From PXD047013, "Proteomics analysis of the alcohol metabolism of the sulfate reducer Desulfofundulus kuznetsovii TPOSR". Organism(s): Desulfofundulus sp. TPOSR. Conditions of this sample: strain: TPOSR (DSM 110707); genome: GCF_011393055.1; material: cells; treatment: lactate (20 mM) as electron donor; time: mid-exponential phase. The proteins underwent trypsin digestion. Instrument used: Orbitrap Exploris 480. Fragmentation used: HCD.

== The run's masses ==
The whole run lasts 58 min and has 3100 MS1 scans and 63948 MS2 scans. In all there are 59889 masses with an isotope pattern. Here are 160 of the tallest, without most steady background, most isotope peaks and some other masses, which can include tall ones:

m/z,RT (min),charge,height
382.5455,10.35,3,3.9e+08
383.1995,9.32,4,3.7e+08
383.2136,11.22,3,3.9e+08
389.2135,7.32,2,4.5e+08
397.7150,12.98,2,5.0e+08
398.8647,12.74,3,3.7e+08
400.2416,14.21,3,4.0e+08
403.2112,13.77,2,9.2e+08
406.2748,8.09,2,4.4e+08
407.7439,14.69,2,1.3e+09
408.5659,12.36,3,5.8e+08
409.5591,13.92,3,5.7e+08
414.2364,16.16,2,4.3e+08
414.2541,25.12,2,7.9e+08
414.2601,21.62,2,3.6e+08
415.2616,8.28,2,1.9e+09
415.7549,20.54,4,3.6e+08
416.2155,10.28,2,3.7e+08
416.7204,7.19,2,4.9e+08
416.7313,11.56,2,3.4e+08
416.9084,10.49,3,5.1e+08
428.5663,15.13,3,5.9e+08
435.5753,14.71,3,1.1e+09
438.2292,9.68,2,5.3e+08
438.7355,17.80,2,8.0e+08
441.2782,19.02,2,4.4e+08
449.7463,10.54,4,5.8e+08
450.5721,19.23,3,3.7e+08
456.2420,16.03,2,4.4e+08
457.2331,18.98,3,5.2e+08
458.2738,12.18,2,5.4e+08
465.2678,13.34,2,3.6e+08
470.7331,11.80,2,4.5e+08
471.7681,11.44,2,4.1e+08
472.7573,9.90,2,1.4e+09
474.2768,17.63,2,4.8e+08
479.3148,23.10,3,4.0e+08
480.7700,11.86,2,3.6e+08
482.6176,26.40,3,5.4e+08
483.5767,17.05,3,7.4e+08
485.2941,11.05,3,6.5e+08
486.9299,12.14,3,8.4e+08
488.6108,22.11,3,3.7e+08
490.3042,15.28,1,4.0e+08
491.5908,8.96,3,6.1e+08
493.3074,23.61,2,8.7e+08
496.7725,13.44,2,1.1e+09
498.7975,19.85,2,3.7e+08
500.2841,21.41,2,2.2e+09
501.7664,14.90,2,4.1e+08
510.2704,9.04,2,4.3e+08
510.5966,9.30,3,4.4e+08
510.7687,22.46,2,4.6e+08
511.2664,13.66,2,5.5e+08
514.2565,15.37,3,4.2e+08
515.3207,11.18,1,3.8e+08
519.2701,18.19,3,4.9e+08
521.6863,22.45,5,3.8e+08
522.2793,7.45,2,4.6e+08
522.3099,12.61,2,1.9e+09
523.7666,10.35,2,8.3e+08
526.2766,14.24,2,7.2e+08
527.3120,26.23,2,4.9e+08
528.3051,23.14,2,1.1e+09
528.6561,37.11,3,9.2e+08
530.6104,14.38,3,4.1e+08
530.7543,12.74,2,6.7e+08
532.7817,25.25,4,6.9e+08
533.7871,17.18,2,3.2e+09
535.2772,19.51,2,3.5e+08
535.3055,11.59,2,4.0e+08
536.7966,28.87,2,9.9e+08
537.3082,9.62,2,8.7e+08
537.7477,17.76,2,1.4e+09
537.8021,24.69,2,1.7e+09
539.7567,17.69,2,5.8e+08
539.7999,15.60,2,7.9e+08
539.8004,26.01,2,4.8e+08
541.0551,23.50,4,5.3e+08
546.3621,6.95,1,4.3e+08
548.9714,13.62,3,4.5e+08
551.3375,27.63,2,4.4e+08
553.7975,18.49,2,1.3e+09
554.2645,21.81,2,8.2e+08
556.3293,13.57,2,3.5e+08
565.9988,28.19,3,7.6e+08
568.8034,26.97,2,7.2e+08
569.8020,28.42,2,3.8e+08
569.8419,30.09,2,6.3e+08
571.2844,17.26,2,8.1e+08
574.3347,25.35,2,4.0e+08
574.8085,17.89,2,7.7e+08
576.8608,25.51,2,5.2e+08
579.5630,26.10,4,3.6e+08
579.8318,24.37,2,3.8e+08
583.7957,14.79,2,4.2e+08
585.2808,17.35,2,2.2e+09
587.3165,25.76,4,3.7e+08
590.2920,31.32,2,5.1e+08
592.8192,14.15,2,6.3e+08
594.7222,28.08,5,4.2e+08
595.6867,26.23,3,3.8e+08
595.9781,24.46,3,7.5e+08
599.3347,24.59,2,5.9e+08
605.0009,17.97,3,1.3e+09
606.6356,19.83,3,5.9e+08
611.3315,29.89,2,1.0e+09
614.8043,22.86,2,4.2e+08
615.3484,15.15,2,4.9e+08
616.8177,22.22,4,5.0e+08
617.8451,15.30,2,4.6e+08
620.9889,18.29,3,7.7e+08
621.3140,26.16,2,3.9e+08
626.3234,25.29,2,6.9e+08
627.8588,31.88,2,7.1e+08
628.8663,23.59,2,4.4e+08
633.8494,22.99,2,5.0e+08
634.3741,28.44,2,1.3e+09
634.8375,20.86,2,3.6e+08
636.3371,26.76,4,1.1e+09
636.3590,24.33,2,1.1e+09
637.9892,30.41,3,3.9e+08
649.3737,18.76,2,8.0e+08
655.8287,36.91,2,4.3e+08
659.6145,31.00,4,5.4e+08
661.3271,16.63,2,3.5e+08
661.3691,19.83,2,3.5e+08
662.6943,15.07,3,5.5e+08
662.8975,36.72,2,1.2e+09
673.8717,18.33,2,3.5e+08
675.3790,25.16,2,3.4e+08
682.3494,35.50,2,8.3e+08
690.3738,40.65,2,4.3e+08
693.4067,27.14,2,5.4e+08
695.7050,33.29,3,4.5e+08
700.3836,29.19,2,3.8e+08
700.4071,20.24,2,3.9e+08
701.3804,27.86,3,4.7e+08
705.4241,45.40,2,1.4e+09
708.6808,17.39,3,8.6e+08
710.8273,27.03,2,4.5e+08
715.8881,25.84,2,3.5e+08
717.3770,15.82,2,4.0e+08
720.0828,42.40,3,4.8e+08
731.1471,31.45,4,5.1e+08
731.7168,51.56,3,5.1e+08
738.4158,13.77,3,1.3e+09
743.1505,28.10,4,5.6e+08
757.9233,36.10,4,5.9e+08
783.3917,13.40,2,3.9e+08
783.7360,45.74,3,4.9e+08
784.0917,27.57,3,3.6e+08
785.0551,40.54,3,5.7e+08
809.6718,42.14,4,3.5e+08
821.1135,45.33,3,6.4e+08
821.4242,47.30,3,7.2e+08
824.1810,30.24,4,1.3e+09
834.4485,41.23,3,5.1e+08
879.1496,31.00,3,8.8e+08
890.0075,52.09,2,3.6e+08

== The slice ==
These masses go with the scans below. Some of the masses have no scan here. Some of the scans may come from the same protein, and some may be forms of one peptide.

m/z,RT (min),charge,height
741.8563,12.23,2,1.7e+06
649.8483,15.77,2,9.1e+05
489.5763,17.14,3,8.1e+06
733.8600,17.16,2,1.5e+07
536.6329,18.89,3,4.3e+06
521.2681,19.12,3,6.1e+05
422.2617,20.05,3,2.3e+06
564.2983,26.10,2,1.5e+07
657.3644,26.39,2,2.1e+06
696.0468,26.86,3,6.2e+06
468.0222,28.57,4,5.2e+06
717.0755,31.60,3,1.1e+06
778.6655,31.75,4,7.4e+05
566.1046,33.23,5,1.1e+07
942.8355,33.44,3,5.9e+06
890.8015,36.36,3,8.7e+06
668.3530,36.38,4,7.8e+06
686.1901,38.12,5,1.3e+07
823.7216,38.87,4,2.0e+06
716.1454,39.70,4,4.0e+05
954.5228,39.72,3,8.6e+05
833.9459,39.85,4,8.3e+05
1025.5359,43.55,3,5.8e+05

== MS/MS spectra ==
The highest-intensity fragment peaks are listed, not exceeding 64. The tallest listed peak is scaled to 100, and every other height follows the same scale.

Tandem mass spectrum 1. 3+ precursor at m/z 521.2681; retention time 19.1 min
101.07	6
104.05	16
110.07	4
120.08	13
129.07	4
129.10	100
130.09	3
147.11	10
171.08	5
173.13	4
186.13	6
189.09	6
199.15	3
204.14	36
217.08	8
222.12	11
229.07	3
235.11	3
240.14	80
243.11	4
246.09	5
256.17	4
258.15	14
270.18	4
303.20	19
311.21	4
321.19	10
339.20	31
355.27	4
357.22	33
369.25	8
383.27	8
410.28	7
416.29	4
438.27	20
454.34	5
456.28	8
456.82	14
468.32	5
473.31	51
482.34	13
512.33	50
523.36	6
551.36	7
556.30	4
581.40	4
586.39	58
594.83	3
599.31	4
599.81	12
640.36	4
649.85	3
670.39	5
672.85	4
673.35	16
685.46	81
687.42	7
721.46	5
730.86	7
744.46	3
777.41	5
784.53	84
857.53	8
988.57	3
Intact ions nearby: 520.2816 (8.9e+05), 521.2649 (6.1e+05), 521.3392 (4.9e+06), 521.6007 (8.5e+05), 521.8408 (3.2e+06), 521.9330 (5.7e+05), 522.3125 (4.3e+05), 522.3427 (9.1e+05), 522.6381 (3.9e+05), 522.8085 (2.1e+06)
Labelled peaks: 147.11 = y1 | 204.14 = y2 | 687.42 = y6 | 857.53 = y8 | 988.57 = y9 | 594.83 = y11²⁺ | 246.09 = b2 | 129.10 = y1-H2O | 130.09 = y1-NH3 | 186.13 = y2-H2O | 670.39 = y6-NH3 | 649.85 = y12-H2O²⁺ | 229.07 = b2-NH3 | 101.07 = immonium Q | 104.05 = immonium M
Call: MNQAEMGIQNLKGK (prob. 90%)
Protein: Cell division protein FtsZ (ftsZ, A0A1M6CE60, Desulfofundulus thermosubterraneus)
Probable co-eluting peptide: EKVVIGLVGK (2+, m/z 521.34): 258.15 = b2 | 303.20 = y3 | 357.22 = b3 | 416.29 = y4 | 456.28 = b4 | 473.31 = y5 | 586.39 = y6 | 685.46 = y7 | 784.53 = y8

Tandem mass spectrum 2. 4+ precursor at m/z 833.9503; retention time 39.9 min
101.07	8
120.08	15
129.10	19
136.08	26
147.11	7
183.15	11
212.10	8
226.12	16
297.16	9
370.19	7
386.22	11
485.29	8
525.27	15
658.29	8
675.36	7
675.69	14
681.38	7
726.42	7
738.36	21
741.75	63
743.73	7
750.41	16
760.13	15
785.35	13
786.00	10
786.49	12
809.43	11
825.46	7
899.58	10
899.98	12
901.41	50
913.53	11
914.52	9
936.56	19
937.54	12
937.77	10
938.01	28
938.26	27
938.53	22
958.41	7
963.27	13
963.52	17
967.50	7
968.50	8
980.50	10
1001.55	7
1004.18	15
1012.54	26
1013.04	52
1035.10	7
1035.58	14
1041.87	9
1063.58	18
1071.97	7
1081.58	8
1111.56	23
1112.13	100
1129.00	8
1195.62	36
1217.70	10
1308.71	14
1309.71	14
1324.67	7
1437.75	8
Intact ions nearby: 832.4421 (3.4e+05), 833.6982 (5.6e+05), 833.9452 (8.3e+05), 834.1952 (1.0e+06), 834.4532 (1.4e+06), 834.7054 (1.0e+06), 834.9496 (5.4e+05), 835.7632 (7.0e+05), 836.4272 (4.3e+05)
Labelled peaks: 386.22 = y3 | 485.29 = y4 | 726.42 = y6 | 936.56 = y8 | 750.41 = y13²⁺ | 899.98 = y16²⁺ | 1012.54 = y18²⁺ | 675.36 = y18³⁺ | 681.38 = b5 | 809.43 = b6 | 967.50 = b8 | 1195.62 = b10 | 1308.71 = b11 | 297.16 = int PQA | 525.27 = int PQAID | 101.07 = immonium Q | 120.08 = immonium F | 136.08 = immonium Y | 675.69 = y18³⁺+i | 1013.04 = y18²⁺+i | 1309.71 = b11+i
Call: TRYFLQTGLDIPQAIDPVDHDPIQIVPNR at M+1 (prob. 90%)
Protein: Sporulation-control protein (SAMN02745219_00241, A0A1M6ARB1, Desulfofundulus thermosubterraneus)

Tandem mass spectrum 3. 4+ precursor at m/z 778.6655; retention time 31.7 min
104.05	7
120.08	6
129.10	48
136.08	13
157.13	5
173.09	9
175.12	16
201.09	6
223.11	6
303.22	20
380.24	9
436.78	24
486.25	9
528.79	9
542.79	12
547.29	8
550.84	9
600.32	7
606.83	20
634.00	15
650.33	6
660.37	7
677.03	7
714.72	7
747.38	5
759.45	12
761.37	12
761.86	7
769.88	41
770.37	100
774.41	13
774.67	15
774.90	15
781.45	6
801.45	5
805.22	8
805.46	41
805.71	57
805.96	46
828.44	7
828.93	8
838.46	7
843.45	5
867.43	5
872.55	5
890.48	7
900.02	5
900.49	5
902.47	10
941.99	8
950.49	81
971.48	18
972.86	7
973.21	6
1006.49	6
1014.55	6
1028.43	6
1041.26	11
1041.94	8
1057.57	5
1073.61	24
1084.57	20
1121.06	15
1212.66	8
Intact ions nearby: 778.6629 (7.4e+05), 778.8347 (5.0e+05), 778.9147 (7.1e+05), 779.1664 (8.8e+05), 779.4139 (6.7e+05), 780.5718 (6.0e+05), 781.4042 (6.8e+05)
Labelled peaks: 175.12 = y1 | 759.45 = y6 | 380.24 = y6²⁺ | 872.55 = y7 | 436.78 = y7²⁺ | 550.84 = y9²⁺ | 828.44 = y14²⁺ | 950.49 = y16²⁺ | 634.00 = y16³⁺ | 1014.55 = y17²⁺ | 600.32 = b5 | 971.48 = b8 | 486.25 = b8²⁺ | 1084.57 = b9 | 542.79 = b9²⁺ | 1212.66 = b10 | 606.83 = b10²⁺ | 1006.49 = b17²⁺ | 747.38 = b19³⁺ | 941.99 = y16-NH3²⁺ | 774.41 = parent-NH3⁴⁺ | 120.08 = immonium F | 774.67 = parent-NH3⁴⁺+i | 828.93 = y14²⁺+i
Call: ERAKDELEIKPFTSHDDLDIPAFLRR (prob. 90%)
Protein: Cell division protein FtsZ (ftsZ, A0A1M6CE60, Desulfofundulus thermosubterraneus)

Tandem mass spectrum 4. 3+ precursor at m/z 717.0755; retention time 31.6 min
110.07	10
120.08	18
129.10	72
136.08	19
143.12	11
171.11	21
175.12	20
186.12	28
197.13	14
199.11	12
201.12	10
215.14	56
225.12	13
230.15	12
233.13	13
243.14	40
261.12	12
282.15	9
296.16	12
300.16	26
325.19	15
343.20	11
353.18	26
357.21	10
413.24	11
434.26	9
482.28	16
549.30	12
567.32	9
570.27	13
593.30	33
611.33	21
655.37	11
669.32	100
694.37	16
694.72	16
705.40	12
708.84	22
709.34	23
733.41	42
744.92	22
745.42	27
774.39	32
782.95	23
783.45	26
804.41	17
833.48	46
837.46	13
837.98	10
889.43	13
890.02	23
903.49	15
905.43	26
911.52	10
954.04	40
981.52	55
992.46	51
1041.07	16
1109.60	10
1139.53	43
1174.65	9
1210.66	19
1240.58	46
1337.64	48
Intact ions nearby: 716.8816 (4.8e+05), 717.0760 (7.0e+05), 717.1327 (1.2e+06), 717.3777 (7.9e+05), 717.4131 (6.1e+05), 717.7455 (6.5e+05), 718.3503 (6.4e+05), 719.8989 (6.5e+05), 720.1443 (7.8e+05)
Labelled peaks: 981.52 = y8 | 1109.60 = y9 | 1210.66 = y10 | 655.37 = y11²⁺ | 733.41 = y13²⁺ | 782.95 = y14²⁺ | 833.48 = y15²⁺ | 890.02 = y16²⁺ | 954.04 = y18²⁺ | 243.14 = b2 | 300.16 = b3 | 129.10 = y1-H2O | 225.12 = b2-H2O | 282.15 = b3-H2O | 353.18 = b4-H2O | 567.32 = b6-H2O | 215.14 = a2 | 343.20 = int GALT | 357.21 = int TVGV | 120.08 = immonium F | 783.45 = y14²⁺+i
Call: ELGALTVGVVTKPFTFEGRK (prob. 99%)
Protein: Cell division protein FtsZ (ftsZ, A0A1M6CE60, Desulfofundulus thermosubterraneus)

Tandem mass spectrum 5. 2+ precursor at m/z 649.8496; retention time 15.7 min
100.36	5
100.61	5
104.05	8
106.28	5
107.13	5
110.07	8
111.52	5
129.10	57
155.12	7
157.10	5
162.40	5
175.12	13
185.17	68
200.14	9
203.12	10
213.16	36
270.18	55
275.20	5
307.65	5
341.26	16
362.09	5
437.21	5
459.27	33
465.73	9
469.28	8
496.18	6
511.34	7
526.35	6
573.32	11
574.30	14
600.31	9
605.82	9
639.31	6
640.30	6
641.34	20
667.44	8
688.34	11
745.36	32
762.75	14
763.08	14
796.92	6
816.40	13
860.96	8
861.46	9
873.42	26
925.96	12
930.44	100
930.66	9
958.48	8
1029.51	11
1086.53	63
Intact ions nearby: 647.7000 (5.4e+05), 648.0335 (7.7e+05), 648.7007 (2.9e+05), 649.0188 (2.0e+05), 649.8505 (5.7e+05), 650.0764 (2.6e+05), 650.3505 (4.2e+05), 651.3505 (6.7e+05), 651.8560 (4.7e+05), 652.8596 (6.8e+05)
Labelled peaks: 175.12 = y1 | 459.27 = y4 | 574.30 = y5 | 688.34 = y6 | 745.36 = y7 | 816.40 = y8 | 873.42 = y9 | 930.44 = y10 | 465.73 = y10²⁺ | 1029.51 = y11 | 1086.53 = y12 | 600.31 = y13²⁺ | 213.16 = b2 | 270.18 = b3 | 185.17 = a2 | 129.10 = int GV-CO | 157.10 = int GV
Call: VIGVGGAGNN[+0.9840]AVNR (prob. 65%); or VIGVGGAGN[+0.9840]NAVNR (prob. 30%)
Positional isomers that this scan does not fully resolve.
Protein: Cell division protein FtsZ (ftsZ, A0A1M6CE60, Desulfofundulus thermosubterraneus)

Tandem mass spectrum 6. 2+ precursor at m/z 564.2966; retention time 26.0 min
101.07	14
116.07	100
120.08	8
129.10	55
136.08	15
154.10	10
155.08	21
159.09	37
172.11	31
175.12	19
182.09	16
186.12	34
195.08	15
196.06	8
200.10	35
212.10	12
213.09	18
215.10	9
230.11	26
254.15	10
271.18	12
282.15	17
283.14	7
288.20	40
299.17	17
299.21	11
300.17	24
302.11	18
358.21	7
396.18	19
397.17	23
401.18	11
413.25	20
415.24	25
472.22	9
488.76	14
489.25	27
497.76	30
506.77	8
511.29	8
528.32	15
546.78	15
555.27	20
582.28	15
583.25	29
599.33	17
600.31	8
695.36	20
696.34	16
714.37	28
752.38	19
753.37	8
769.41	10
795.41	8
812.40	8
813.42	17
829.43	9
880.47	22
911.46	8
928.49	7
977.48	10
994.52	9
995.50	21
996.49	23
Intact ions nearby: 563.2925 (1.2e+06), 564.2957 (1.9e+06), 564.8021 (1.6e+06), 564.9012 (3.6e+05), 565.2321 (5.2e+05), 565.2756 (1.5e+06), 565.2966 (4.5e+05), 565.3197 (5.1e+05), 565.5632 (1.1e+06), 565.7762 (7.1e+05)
Labelled peaks: 116.07 = y1 | 230.11 = y2 | 358.21 = y3 | 528.32 = y5 | 829.43 = y7 | 928.49 = y8 | 200.10 = b2 | 299.17 = b3 | 506.77 = b9²⁺ | 212.10 = y2-H2O | 213.09 = y2-NH3 | 511.29 = y5-NH3 | 812.40 = y7-NH3 | 911.46 = y8-NH3 | 182.09 = b2-H2O | 282.15 = b3-NH3 | 396.18 = b4-H2O | 397.17 = b4-NH3 | 583.25 = b5-NH3 | 695.36 = b6-H2O | 696.34 = b6-NH3 | 752.38 = b7-H2O | 880.47 = b8-H2O | 994.52 = b9-H2O | 995.50 = b9-NH3 | 497.76 = b9-H2O²⁺ | 101.07 = a1 | 172.11 = a2 | 271.18 = a3 | 186.12 = int GK | 215.10 = int VD | 299.21 = int LGK | 300.17 = int GKN | 302.11 = int DW | 401.18 = int VDW | 413.25 = int LGKN | 472.22 = int AVDW | 159.09 = immonium W
Call: QAVDWLGKNP (prob. 99%)
Protein: DUF3786 domain-containing protein (SAMN02745219_00942, A0A1M6DKE7, Desulfofundulus thermosubterraneus)

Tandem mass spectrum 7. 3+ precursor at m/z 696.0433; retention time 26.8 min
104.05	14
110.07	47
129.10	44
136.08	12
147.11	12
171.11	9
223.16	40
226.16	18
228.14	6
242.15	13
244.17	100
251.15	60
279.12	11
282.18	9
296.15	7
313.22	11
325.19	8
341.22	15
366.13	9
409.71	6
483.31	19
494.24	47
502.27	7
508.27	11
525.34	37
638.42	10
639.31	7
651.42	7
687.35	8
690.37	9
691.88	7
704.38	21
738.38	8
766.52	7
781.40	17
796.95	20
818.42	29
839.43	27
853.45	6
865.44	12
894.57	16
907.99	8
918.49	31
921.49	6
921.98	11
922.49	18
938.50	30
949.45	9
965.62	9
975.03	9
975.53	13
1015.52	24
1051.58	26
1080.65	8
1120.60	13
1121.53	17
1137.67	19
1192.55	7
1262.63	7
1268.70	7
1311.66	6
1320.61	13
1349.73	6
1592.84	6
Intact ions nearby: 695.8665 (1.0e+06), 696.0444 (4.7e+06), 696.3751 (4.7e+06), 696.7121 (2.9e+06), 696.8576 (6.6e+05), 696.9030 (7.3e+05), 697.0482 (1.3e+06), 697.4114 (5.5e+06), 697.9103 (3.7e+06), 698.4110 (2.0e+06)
Labelled peaks: 147.11 = y1 | 244.17 = y2 | 525.34 = y5 | 638.42 = y6 | 766.52 = y7 | 894.57 = y9 | 965.62 = y10 | 483.31 = y10²⁺ | 1080.65 = y11 | 1137.67 = y12 | 1268.70 = y13 | 691.88 = y14²⁺ | 796.95 = y16²⁺ | 918.49 = y19²⁺ | 975.03 = y20²⁺ | 251.15 = b2 | 494.24 = b5 | 296.15 = b6²⁺ | 704.38 = b7 | 818.42 = b8 | 409.71 = b8²⁺ | 949.45 = b9 | 1192.55 = b12 | 1320.61 = b14 | 781.40 = b16²⁺ | 865.44 = b18²⁺ | 921.98 = b19²⁺ | 129.10 = y1-H2O | 226.16 = y2-H2O | 223.16 = a2 | 690.37 = parent-NH3³⁺ | 171.11 = int LG | 228.14 = int LN | 282.18 = int IPA | 313.22 = int AKI | 325.19 = int PLN | 104.05 = immonium M | 110.07 = immonium H | 922.49 = b19²⁺+i | 975.53 = y20²⁺+i
Call: HLGGEPLNMGDAGAKIPALPK (prob. 99%)
Protein: DUF3786 domain-containing protein (SAMN02745219_00942, A0A1M6DKE7, Desulfofundulus thermosubterraneus)

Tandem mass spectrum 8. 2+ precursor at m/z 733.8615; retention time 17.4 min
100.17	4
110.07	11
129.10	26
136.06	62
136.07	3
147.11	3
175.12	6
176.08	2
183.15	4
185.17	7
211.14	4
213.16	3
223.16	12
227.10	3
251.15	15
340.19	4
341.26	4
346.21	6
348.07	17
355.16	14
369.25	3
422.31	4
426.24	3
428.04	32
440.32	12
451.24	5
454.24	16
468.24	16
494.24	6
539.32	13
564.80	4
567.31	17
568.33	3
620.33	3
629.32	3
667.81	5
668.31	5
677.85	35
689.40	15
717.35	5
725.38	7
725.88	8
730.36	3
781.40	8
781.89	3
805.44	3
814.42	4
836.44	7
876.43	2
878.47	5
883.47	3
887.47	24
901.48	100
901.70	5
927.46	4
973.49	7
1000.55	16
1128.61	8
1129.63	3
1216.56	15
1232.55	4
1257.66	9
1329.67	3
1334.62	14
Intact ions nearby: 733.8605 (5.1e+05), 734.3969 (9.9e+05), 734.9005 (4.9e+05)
Relative to scan 7, this peptide measures about 619.40 Da lighter. The peaks in common include scan 7's b2, b5 and y1. Shifted by that mass: scan 7's y10 to 346.21 (y4 here).
Labelled peaks: 147.11 = y1 | 346.21 = y4 | 876.43 = y9 | 973.49 = y10 | 1216.56 = y13 | 1329.67 = y14 | 251.15 = b2 | 494.24 = b5 | 129.10 = y1-H2O | 1232.55 = b13-NH3 | 223.16 = a2 | 110.07 = immonium H
Call: HLGGEPLNMGDAGAK (prob. 90%)
Protein: DUF3786 domain-containing protein (SAMN02745219_00942, A0A1M6DKE7, Desulfofundulus thermosubterraneus)

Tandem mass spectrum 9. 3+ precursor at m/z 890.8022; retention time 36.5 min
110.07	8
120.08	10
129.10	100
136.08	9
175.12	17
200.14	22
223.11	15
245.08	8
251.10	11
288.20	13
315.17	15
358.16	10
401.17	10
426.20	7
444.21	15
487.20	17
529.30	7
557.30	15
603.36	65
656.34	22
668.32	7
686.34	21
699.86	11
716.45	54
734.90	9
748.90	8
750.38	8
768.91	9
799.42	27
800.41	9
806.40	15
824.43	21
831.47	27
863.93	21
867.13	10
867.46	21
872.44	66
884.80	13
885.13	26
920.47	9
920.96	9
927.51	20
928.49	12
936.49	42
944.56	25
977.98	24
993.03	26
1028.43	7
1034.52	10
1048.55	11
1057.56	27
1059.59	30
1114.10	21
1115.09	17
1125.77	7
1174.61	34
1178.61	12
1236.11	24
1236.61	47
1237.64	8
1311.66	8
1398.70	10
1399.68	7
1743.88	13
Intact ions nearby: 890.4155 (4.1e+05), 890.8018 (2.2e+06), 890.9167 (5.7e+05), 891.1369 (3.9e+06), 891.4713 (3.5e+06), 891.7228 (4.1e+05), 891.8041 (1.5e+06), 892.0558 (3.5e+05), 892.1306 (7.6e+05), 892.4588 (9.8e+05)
Labelled peaks: 175.12 = y1 | 288.20 = y2 | 603.36 = y5 | 716.45 = y6 | 831.47 = y7 | 944.56 = y8 | 1059.59 = y9 | 1174.61 = y10 | 1311.66 = y11 | 656.34 = y11²⁺ | 1398.70 = y12 | 699.86 = y12²⁺ | 750.38 = y13²⁺ | 1743.88 = y15 | 872.44 = y15²⁺ | 936.49 = y16²⁺ | 993.03 = y17²⁺ | 1057.56 = y18²⁺ | 1114.10 = y19²⁺ | 1178.61 = y20²⁺ | 824.43 = y21³⁺ | 200.14 = b2 | 315.17 = b3 | 444.21 = b4 | 557.30 = b5 | 686.34 = b6 | 799.42 = b7 | 927.51 = b8 | 748.90 = b13²⁺ | 806.40 = b14²⁺ | 863.93 = b15²⁺ | 920.47 = b16²⁺ | 977.98 = b17²⁺ | 1034.52 = b18²⁺ | 1048.55 = y18-H2O²⁺ | 426.20 = b4-H2O | 668.32 = b6-H2O | 884.80 = parent-H2O³⁺ | 885.13 = parent-NH3³⁺ | 245.08 = int DE | 358.16 = int DEL | 487.20 = int DELE | 110.07 = immonium H | 120.08 = immonium F
Call: AKDELEIKPFTSHDDLDIPAFLR (prob. 99%)
Protein: Cell division protein FtsZ (ftsZ, A0A1M6CE60, Desulfofundulus thermosubterraneus)

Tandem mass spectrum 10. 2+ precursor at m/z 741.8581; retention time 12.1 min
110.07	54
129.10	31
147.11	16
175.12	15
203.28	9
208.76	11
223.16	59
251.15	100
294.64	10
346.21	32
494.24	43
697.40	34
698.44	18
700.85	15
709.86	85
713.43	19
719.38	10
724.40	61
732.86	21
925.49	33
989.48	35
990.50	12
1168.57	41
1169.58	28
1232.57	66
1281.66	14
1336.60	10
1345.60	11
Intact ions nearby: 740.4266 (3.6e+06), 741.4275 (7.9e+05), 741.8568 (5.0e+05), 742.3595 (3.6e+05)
Relative to scan 8, this peptide measures about 15.99 Da heavier. Shared peaks include scan 8's b2, b5, y1 and y4. Shifted by that mass: scan 8's y10 to 989.48, y13 to 1232.57.
Labelled peaks: 147.11 = y1 | 346.21 = y4 | 989.48 = y10 | 1232.57 = y13 | 251.15 = b2 | 494.24 = b5 | 1336.60 = b14 | 129.10 = y1-H2O | 1168.57 = y13-CH4SO | 1281.66 = y14-CH4SO | 223.16 = a2 | 709.86 = parent-CH4SO²⁺ | 732.86 = parent-H2O²⁺ | 110.07 = immonium H
Call: HLGGEPLNM[+15.9949]GDAGAK (prob. 90%)
Protein: DUF3786 domain-containing protein (SAMN02745219_00942, A0A1M6DKE7, Desulfofundulus thermosubterraneus)

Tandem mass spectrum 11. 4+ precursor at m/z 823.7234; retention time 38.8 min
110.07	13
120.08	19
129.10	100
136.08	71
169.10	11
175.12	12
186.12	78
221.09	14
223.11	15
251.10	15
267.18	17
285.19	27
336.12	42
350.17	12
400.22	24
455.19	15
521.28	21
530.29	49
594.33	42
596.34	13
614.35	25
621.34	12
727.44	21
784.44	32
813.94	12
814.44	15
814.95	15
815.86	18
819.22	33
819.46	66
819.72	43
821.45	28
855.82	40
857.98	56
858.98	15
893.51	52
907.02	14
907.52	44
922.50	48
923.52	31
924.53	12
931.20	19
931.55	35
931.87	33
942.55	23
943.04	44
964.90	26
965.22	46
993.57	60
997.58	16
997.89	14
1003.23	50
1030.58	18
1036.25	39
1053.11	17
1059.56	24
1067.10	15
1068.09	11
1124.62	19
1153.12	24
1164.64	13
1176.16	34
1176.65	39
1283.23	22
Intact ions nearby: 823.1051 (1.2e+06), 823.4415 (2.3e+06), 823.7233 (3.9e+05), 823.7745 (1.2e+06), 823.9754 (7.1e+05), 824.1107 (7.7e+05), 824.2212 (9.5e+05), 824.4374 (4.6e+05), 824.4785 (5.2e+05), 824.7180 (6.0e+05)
Labelled peaks: 175.12 = y1 | 621.34 = y5 | 821.45 = y7 | 922.50 = y8 | 1059.56 = y9 | 530.29 = y9²⁺ | 594.33 = y10²⁺ | 1176.16 = y20²⁺ | 784.44 = y20³⁺ | 1283.23 = y22²⁺ | 855.82 = y22³⁺ | 893.51 = y23³⁺ | 931.20 = y24³⁺ | 964.90 = y25³⁺ | 1003.23 = y26³⁺ | 1036.25 = y27³⁺ | 186.12 = b2 | 285.19 = b3 | 400.22 = b4 | 614.35 = b6 | 727.44 = b7 | 1053.11 = b19²⁺ | 521.28 = y9-H2O²⁺ | 169.10 = b2-NH3 | 267.18 = b3-H2O | 596.34 = b6-H2O | 924.53 = b9-NH3 | 819.22 = parent-H2O⁴⁺ | 819.46 = parent-NH3⁴⁺ | 110.07 = immonium H | 120.08 = immonium F | 819.72 = parent-NH3⁴⁺+i
Call: GKVDTLITIPNDRLLQVIDKHTSIVEAFR (prob. 90%)
Protein: Cell division protein FtsZ (ftsZ, A0A1M6CE60, Desulfofundulus thermosubterraneus)

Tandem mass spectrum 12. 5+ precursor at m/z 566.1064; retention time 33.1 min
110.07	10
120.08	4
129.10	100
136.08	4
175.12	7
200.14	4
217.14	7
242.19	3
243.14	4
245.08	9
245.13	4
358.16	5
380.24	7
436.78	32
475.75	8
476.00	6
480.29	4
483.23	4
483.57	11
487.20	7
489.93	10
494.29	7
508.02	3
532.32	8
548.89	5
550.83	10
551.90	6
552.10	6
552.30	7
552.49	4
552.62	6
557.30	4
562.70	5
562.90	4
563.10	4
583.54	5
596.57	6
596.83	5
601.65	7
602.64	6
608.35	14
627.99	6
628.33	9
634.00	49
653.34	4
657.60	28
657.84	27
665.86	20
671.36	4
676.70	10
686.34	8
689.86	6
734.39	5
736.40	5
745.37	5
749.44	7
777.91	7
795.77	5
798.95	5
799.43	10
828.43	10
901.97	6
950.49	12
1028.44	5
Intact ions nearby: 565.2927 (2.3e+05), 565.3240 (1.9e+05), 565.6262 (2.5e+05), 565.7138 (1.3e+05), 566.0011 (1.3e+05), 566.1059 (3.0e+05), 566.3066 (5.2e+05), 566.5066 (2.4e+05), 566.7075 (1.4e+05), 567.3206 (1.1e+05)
Compared with scan 9, the neutral mass is about 156.11 Da heavier. Shared peaks include that scan's b2, b5, b6, b7 and y1. Shifted by that mass, divided by the ion's charge: that scan's y11²⁺ to 734.39 (y12²⁺ here), y12²⁺ to 777.91 (y13²⁺ here), y13²⁺ to 828.43 (y14²⁺ here), y15²⁺ to 950.49 (y16²⁺ here).
Labelled peaks: 175.12 = y1 | 380.24 = y6²⁺ | 436.78 = y7²⁺ | 494.29 = y8²⁺ | 550.83 = y9²⁺ | 608.35 = y10²⁺ | 665.86 = y11²⁺ | 734.39 = y12²⁺ | 489.93 = y12³⁺ | 777.91 = y13²⁺ | 828.43 = y14²⁺ | 552.62 = y14³⁺ | 901.97 = y15²⁺ | 601.65 = y15³⁺ | 950.49 = y16²⁺ | 634.00 = y16³⁺ | 676.70 = y17³⁺ | 551.90 = y23⁵⁺ | 200.14 = b2 | 557.30 = b5 | 686.34 = b6 | 799.43 = b7 | 671.36 = b12-H2O²⁺ | 562.70 = parent-NH3⁵⁺ | 217.14 = int PF-CO | 242.19 = int IK | 243.14 = int EL | 245.08 = int DE | 245.13 = int PF | 358.16 = int DEL | 487.20 = int DELE | 110.07 = immonium H | 120.08 = immonium F | 552.10 = y23⁵⁺+i | 552.30 = y23⁵⁺+2i | 552.49 = y23⁵⁺+3i | 562.90 = parent-NH3⁵⁺+i | 563.10 = parent-NH3⁵⁺+2i
Call: AKDELEIKPFTSHDDLDIPAFLRR (prob. 99%)
Protein: Cell division protein FtsZ (ftsZ, A0A1M6CE60, Desulfofundulus thermosubterraneus)

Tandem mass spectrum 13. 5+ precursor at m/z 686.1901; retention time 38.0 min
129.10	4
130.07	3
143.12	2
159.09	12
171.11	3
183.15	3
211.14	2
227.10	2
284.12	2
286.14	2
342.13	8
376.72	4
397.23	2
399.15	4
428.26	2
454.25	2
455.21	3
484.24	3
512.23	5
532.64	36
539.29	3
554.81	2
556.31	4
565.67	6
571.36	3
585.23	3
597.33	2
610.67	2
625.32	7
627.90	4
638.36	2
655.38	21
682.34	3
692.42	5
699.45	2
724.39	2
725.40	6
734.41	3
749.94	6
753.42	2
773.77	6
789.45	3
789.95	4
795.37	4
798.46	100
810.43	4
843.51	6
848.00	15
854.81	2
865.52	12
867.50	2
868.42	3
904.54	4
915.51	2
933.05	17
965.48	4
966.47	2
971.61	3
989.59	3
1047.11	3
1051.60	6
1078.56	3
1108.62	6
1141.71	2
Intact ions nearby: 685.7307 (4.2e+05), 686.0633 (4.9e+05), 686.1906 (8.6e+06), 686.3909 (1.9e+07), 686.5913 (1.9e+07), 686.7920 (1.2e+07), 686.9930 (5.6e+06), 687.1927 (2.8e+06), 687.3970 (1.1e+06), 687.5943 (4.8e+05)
Labelled peaks: no ion series assigned
Call: no confident match

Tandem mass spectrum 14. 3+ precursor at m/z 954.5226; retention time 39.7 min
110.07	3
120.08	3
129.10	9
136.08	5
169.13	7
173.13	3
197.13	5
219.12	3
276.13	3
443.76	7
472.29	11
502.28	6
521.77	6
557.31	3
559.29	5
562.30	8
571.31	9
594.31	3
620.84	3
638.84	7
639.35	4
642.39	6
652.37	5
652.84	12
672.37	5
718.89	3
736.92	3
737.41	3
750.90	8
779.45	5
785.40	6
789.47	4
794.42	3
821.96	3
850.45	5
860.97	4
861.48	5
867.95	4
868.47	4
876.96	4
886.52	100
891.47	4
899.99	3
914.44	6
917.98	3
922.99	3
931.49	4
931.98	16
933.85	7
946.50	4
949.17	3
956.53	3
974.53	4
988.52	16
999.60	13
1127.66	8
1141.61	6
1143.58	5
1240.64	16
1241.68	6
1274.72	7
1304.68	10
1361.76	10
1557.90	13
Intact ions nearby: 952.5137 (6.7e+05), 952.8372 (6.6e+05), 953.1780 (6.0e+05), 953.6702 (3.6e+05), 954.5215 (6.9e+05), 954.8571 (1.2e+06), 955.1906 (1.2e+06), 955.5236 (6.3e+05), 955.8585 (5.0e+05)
Labelled peaks: 472.29 = y4 | 642.39 = y6 | 789.47 = y7 | 886.52 = y8 | 443.76 = y8²⁺ | 999.60 = y9 | 1127.66 = y10 | 1274.72 = y11 | 1361.76 = y12 | 1557.90 = y14 | 779.45 = y14²⁺ | 860.97 = y15²⁺ | 672.37 = y12-H2O²⁺ | 169.13 = int PV-CO | 197.13 = int PV | 276.13 = int FQ | 120.08 = immonium F | 136.08 = immonium Y | 861.48 = y15²⁺+i
Call: MVVRPGEEKIYPVSFQIPFGLPISR at M+2 (prob. 90%)
Protein: Sporulation-control protein (SAMN02745219_00241, A0A1M6ARB1, Desulfofundulus thermosubterraneus)

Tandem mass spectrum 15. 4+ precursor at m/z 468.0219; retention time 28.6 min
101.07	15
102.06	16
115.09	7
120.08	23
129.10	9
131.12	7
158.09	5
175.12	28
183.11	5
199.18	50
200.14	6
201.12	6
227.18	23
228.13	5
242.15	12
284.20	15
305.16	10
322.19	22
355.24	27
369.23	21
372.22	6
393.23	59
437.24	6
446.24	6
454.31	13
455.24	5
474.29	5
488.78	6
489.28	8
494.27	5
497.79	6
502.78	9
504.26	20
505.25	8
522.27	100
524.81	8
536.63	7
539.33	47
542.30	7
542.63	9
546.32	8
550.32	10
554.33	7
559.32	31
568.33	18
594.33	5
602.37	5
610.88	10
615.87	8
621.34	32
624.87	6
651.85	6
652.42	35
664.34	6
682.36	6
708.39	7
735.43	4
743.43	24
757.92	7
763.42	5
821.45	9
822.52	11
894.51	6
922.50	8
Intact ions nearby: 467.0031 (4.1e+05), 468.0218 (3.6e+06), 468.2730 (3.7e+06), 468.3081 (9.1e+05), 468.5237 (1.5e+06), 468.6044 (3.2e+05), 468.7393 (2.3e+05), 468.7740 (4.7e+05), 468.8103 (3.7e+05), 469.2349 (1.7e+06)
Compared with scan 11, this peptide measures about 1422.81 Da lighter. Recurring here: scan 11's y1, y5, y7, y8 and y10²⁺.
Labelled peaks: 175.12 = y1 | 322.19 = y2 | 393.23 = y3 | 522.27 = y4 | 621.34 = y5 | 821.45 = y7 | 922.50 = y8 | 594.33 = y10²⁺ | 651.85 = y11²⁺ | 708.39 = y12²⁺ | 757.92 = y13²⁺ | 227.18 = b2 | 355.24 = b3 | 454.31 = b4 | 474.29 = b8²⁺ | 524.81 = b9²⁺ | 568.33 = b10²⁺ | 624.87 = b11²⁺ | 158.09 = y1-NH3 | 305.16 = y2-NH3 | 504.26 = y4-H2O | 559.32 = b10-H2O²⁺ | 615.87 = b11-H2O²⁺ | 199.18 = a2 | 183.11 = int SI-H2O | 200.14 = int QV-CO | 201.12 = int SI | 228.13 = int QV | 242.15 = int LQ | 101.07 = immonium Q | 102.06 = immonium E | 120.08 = immonium F
Call: LLQVIDKHTSIVEAFR (prob. 99%)
Protein: Cell division protein FtsZ (ftsZ, A0A1M6CE60, Desulfofundulus thermosubterraneus)

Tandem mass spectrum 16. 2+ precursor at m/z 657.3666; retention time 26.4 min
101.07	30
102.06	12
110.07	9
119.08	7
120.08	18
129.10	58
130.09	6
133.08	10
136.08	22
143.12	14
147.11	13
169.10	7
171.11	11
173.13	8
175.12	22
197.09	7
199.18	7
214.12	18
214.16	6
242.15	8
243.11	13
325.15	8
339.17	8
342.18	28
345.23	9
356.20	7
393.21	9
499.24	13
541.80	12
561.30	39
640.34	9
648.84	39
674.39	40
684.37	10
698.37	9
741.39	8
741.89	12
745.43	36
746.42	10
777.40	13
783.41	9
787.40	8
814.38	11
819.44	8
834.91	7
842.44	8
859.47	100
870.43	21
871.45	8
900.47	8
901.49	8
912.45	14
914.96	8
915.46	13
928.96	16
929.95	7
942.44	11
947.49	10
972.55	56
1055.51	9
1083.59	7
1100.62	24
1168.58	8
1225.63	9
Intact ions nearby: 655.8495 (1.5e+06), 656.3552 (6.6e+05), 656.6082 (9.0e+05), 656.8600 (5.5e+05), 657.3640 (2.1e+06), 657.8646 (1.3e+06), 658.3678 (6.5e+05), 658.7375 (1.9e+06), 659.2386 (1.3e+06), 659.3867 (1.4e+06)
Labelled peaks: 175.12 = y1 | 345.23 = y3 | 561.30 = y5 | 674.39 = y6 | 745.43 = y7 | 859.47 = y8 | 972.55 = y9 | 1100.62 = y10 | 214.12 = b2 | 342.18 = b3 | 640.34 = b6 | 842.44 = y8-NH3 | 1083.59 = y10-NH3 | 541.80 = y10-H2O²⁺ | 197.09 = b2-NH3 | 325.15 = b3-NH3 | 648.84 = parent-NH3²⁺ | 143.12 = int AV-CO | 171.11 = int AV | 214.16 = int QL-CO | 242.15 = int QL | 243.11 = int NQ | 356.20 = int NQL | 101.07 = immonium Q | 102.06 = immonium E
Call: VNQLNALSEAVR (prob. 99%)
Protein: DUF3786 domain-containing protein (SAMN02745219_00942, A0A1M6DKE7, Desulfofundulus thermosubterraneus)

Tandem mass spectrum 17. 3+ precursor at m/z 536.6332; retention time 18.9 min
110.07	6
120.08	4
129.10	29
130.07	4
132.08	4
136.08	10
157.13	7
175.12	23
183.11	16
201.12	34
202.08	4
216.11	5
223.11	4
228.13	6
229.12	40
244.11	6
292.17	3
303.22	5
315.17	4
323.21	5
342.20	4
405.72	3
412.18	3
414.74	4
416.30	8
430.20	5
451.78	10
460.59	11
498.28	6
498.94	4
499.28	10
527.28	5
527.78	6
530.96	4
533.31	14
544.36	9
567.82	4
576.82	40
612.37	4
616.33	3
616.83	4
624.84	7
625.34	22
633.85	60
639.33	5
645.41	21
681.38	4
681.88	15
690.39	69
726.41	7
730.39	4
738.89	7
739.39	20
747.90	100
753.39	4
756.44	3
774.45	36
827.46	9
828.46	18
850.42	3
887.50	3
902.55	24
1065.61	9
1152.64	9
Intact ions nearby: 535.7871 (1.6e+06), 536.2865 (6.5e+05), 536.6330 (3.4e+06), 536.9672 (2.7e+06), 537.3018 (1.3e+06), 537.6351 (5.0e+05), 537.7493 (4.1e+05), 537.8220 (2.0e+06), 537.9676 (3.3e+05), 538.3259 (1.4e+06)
Labelled peaks: 175.12 = y1 | 303.22 = y2 | 416.30 = y3 | 544.36 = y4 | 645.41 = y5 | 323.21 = y5²⁺ | 774.45 = y6 | 902.55 = y7 | 451.78 = y7²⁺ | 1065.61 = y8 | 533.31 = y8²⁺ | 1152.64 = y9 | 576.82 = y9²⁺ | 633.85 = y10²⁺ | 690.39 = y11²⁺ | 460.59 = y11³⁺ | 747.90 = y12²⁺ | 498.94 = y12³⁺ | 229.12 = b2 | 342.20 = b3 | 756.44 = y6-H2O | 567.82 = y9-H2O²⁺ | 624.84 = y10-H2O²⁺ | 625.34 = y10-NH3²⁺ | 681.38 = y11-H2O²⁺ | 681.88 = y11-NH3²⁺ | 738.89 = y12-H2O²⁺ | 739.39 = y12-NH3²⁺ | 201.12 = a2 | 530.96 = parent-NH3³⁺ | 202.08 = int NS | 228.13 = int LN | 292.17 = int YK | 315.17 = int LNS | 430.20 = int DLNS | 136.08 = immonium Y
Call: LDLNSYKETQLKR (prob. 99%)
Protein: protein-glutamate O-methyltransferase (SAMN02745219_01561, A0A1M6FV83, Desulfofundulus thermosubterraneus)

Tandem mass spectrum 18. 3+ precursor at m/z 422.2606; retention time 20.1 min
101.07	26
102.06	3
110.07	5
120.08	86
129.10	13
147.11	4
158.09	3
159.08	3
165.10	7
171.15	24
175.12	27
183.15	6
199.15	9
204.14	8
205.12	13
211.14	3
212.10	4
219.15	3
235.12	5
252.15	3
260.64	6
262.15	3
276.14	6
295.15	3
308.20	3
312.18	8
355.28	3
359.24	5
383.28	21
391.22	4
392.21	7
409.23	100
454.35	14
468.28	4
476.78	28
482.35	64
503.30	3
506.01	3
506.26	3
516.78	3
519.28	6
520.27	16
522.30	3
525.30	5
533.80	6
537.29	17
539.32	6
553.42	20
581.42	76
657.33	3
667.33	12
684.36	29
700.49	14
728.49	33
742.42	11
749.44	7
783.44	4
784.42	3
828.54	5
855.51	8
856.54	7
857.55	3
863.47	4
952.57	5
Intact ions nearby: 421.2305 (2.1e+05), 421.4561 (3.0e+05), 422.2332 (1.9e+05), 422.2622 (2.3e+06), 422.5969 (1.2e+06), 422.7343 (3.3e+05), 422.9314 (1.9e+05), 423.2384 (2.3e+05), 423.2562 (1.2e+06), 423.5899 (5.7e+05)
Labelled peaks: 175.12 = y1 | 312.18 = y2 | 409.23 = y3 | 205.12 = y3²⁺ | 537.29 = y4 | 684.36 = y5 | 783.44 = y6 | 383.28 = b3 | 482.35 = b4 | 581.42 = b5 | 728.49 = b6 | 856.54 = b7 | 158.09 = y1-NH3 | 295.15 = y2-NH3 | 391.22 = y3-H2O | 392.21 = y3-NH3 | 519.28 = y4-H2O | 520.27 = y4-NH3 | 260.64 = y4-NH3²⁺ | 667.33 = y5-NH3 | 355.28 = a3 | 454.35 = a4 | 553.42 = a5 | 700.49 = a6 | 828.54 = a7 | 171.15 = int VV-CO | 199.15 = int VV | 235.12 = int PH | 276.14 = int FQ | 101.07 = immonium Q | 110.07 = immonium H | 120.08 = immonium F
Call: RLIVVFQPHR (prob. 99%)
Protein: UDP-N-acetylmuramate--L-alanine ligase (murC, A0A1M6CDP4, Desulfofundulus thermosubterraneus)

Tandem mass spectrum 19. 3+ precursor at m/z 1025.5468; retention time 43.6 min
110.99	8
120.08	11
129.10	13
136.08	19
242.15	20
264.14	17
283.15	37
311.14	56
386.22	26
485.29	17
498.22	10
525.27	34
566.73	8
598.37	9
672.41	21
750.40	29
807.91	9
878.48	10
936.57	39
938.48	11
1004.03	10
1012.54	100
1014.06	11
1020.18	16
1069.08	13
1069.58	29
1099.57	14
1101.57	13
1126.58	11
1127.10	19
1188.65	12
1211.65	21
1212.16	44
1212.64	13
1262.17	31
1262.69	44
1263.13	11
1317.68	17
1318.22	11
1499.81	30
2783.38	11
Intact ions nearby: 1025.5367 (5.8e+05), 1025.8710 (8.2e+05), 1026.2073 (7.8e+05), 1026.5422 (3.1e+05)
Labelled peaks: 386.22 = y3 | 485.29 = y4 | 598.37 = y5 | 936.57 = y8 | 1188.65 = y10 | 1499.81 = y13 | 750.40 = y13²⁺ | 807.91 = y14²⁺ | 1012.54 = y18²⁺ | 1069.08 = y19²⁺ | 1126.58 = y20²⁺ | 1211.65 = y22²⁺ | 1262.17 = y23²⁺ | 311.14 = b2 | 938.48 = b8 | 1004.03 = y18-NH3²⁺ | 1317.68 = y24-NH3²⁺ | 283.15 = a2 | 242.15 = int LQ | 525.27 = int PQAID | 120.08 = immonium F | 136.08 = immonium Y | 1069.58 = y19²⁺+i | 1212.16 = y22²⁺+i
Call: YFLQTGLDIPQAIDPVDHDPIQIVPNR (prob. 90%)
Protein: Sporulation-control protein (SAMN02745219_00241, A0A1M6ARB1, Desulfofundulus thermosubterraneus)

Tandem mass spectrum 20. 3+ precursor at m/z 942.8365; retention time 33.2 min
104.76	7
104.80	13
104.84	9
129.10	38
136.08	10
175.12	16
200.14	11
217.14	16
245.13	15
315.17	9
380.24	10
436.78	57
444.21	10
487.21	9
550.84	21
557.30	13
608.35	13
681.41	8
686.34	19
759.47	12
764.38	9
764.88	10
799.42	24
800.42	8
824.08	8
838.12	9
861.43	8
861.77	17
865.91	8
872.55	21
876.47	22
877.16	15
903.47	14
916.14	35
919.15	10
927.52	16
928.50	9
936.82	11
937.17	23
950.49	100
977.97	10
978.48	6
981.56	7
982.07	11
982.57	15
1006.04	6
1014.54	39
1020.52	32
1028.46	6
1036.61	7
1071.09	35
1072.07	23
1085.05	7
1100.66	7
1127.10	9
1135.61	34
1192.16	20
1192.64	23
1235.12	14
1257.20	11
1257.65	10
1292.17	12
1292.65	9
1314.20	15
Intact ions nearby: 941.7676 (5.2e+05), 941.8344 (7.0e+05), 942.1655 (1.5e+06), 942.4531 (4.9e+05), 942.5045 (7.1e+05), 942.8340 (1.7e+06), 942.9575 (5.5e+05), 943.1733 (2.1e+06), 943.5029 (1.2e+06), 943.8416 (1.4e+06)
Same neutral mass as scan 12, in a different charge state and at about the same time. The peaks in common include scan 12's b6, b7, y1, y6²⁺, y7²⁺, y9²⁺, y10²⁺ and y16²⁺.
Labelled peaks: 175.12 = y1 | 759.47 = y6 | 380.24 = y6²⁺ | 872.55 = y7 | 436.78 = y7²⁺ | 1100.66 = y9 | 550.84 = y9²⁺ | 608.35 = y10²⁺ | 950.49 = y16²⁺ | 1014.54 = y17²⁺ | 1071.09 = y18²⁺ | 1135.61 = y19²⁺ | 1192.16 = y20²⁺ | 838.12 = y21³⁺ | 919.15 = y23³⁺ | 200.14 = b2 | 315.17 = b3 | 444.21 = b4 | 557.30 = b5 | 686.34 = b6 | 799.42 = b7 | 927.52 = b8 | 977.97 = b17²⁺ | 1127.10 = y19-NH3²⁺ | 936.82 = parent-H2O³⁺ | 937.17 = parent-NH3³⁺ | 487.21 = int DELE
Call: AKDELEIKPFTSHDDLDIPAFLRR (prob. 99%)
Protein: Cell division protein FtsZ (ftsZ, A0A1M6CE60, Desulfofundulus thermosubterraneus)

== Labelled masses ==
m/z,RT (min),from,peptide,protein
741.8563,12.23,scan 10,HLGGEPLNM[+15.9949]GDAGAK,DUF3786 domain-containing protein (A0A1M6DKE7)
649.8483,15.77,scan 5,VIGVGGAGNN[+0.9840]AVNR (site uncertain),ftsZ
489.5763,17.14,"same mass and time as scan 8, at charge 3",HLGGEPLNMGDAGAK,DUF3786 domain-containing protein (A0A1M6DKE7)
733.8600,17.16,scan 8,HLGGEPLNMGDAGAK,DUF3786 domain-containing protein (A0A1M6DKE7)
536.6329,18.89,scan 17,LDLNSYKETQLKR,protein-glutamate O-methyltransferase (A0A1M6FV83)
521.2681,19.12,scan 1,MNQAEMGIQNLKGK,ftsZ
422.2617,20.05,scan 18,RLIVVFQPHR,murC
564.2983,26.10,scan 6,QAVDWLGKNP,DUF3786 domain-containing protein (A0A1M6DKE7)
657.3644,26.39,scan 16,VNQLNALSEAVR,DUF3786 domain-containing protein (A0A1M6DKE7)
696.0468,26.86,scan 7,HLGGEPLNMGDAGAKIPALPK,DUF3786 domain-containing protein (A0A1M6DKE7)
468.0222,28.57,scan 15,LLQVIDKHTSIVEAFR,ftsZ
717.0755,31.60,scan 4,ELGALTVGVVTKPFTFEGRK,ftsZ
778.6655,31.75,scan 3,ERAKDELEIKPFTSHDDLDIPAFLRR,ftsZ
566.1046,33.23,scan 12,AKDELEIKPFTSHDDLDIPAFLRR,ftsZ
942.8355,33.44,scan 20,AKDELEIKPFTSHDDLDIPAFLRR,ftsZ
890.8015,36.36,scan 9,AKDELEIKPFTSHDDLDIPAFLR,ftsZ
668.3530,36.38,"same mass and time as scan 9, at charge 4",AKDELEIKPFTSHDDLDIPAFLR,ftsZ
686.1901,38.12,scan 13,unlabelled,-
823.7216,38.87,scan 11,GKVDTLITIPNDRLLQVIDKHTSIVEAFR,ftsZ
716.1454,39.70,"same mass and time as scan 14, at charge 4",MVVRPGEEKIYPVSFQIPFGLPISR at M+2,Sporulation-control protein (A0A1M6ARB1)
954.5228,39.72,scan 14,MVVRPGEEKIYPVSFQIPFGLPISR at M+2,Sporulation-control protein (A0A1M6ARB1)
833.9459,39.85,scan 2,TRYFLQTGLDIPQAIDPVDHDPIQIVPNR at M+1,Sporulation-control protein (A0A1M6ARB1)
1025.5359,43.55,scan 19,YFLQTGLDIPQAIDPVDHDPIQIVPNR,Sporulation-control protein (A0A1M6ARB1)

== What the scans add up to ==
- Scans 1, 3, 4, 5, 9, 11, 12, 15 and 20: 8 peptides of Cell division protein FtsZ (ftsZ, A0A1M6CE60, Desulfofundulus thermosubterraneus). These scans cover residues 16-29, 123-142, 144-184 and 323-348 of its 350 residues.
- Scans 2, 14 and 19: 3 peptides of Sporulation-control protein (SAMN02745219_00241, A0A1M6ARB1, Desulfofundulus thermosubterraneus). These scans cover residues 81-105 and 108-136 of its 229 residues.
- Scans 6, 7, 8, 10 and 16: 4 peptides of DUF3786 domain-containing protein (SAMN02745219_00942, A0A1M6DKE7, Desulfofundulus thermosubterraneus). These scans cover residues 2-13, 131-151 and 206-215 of its 215 residues.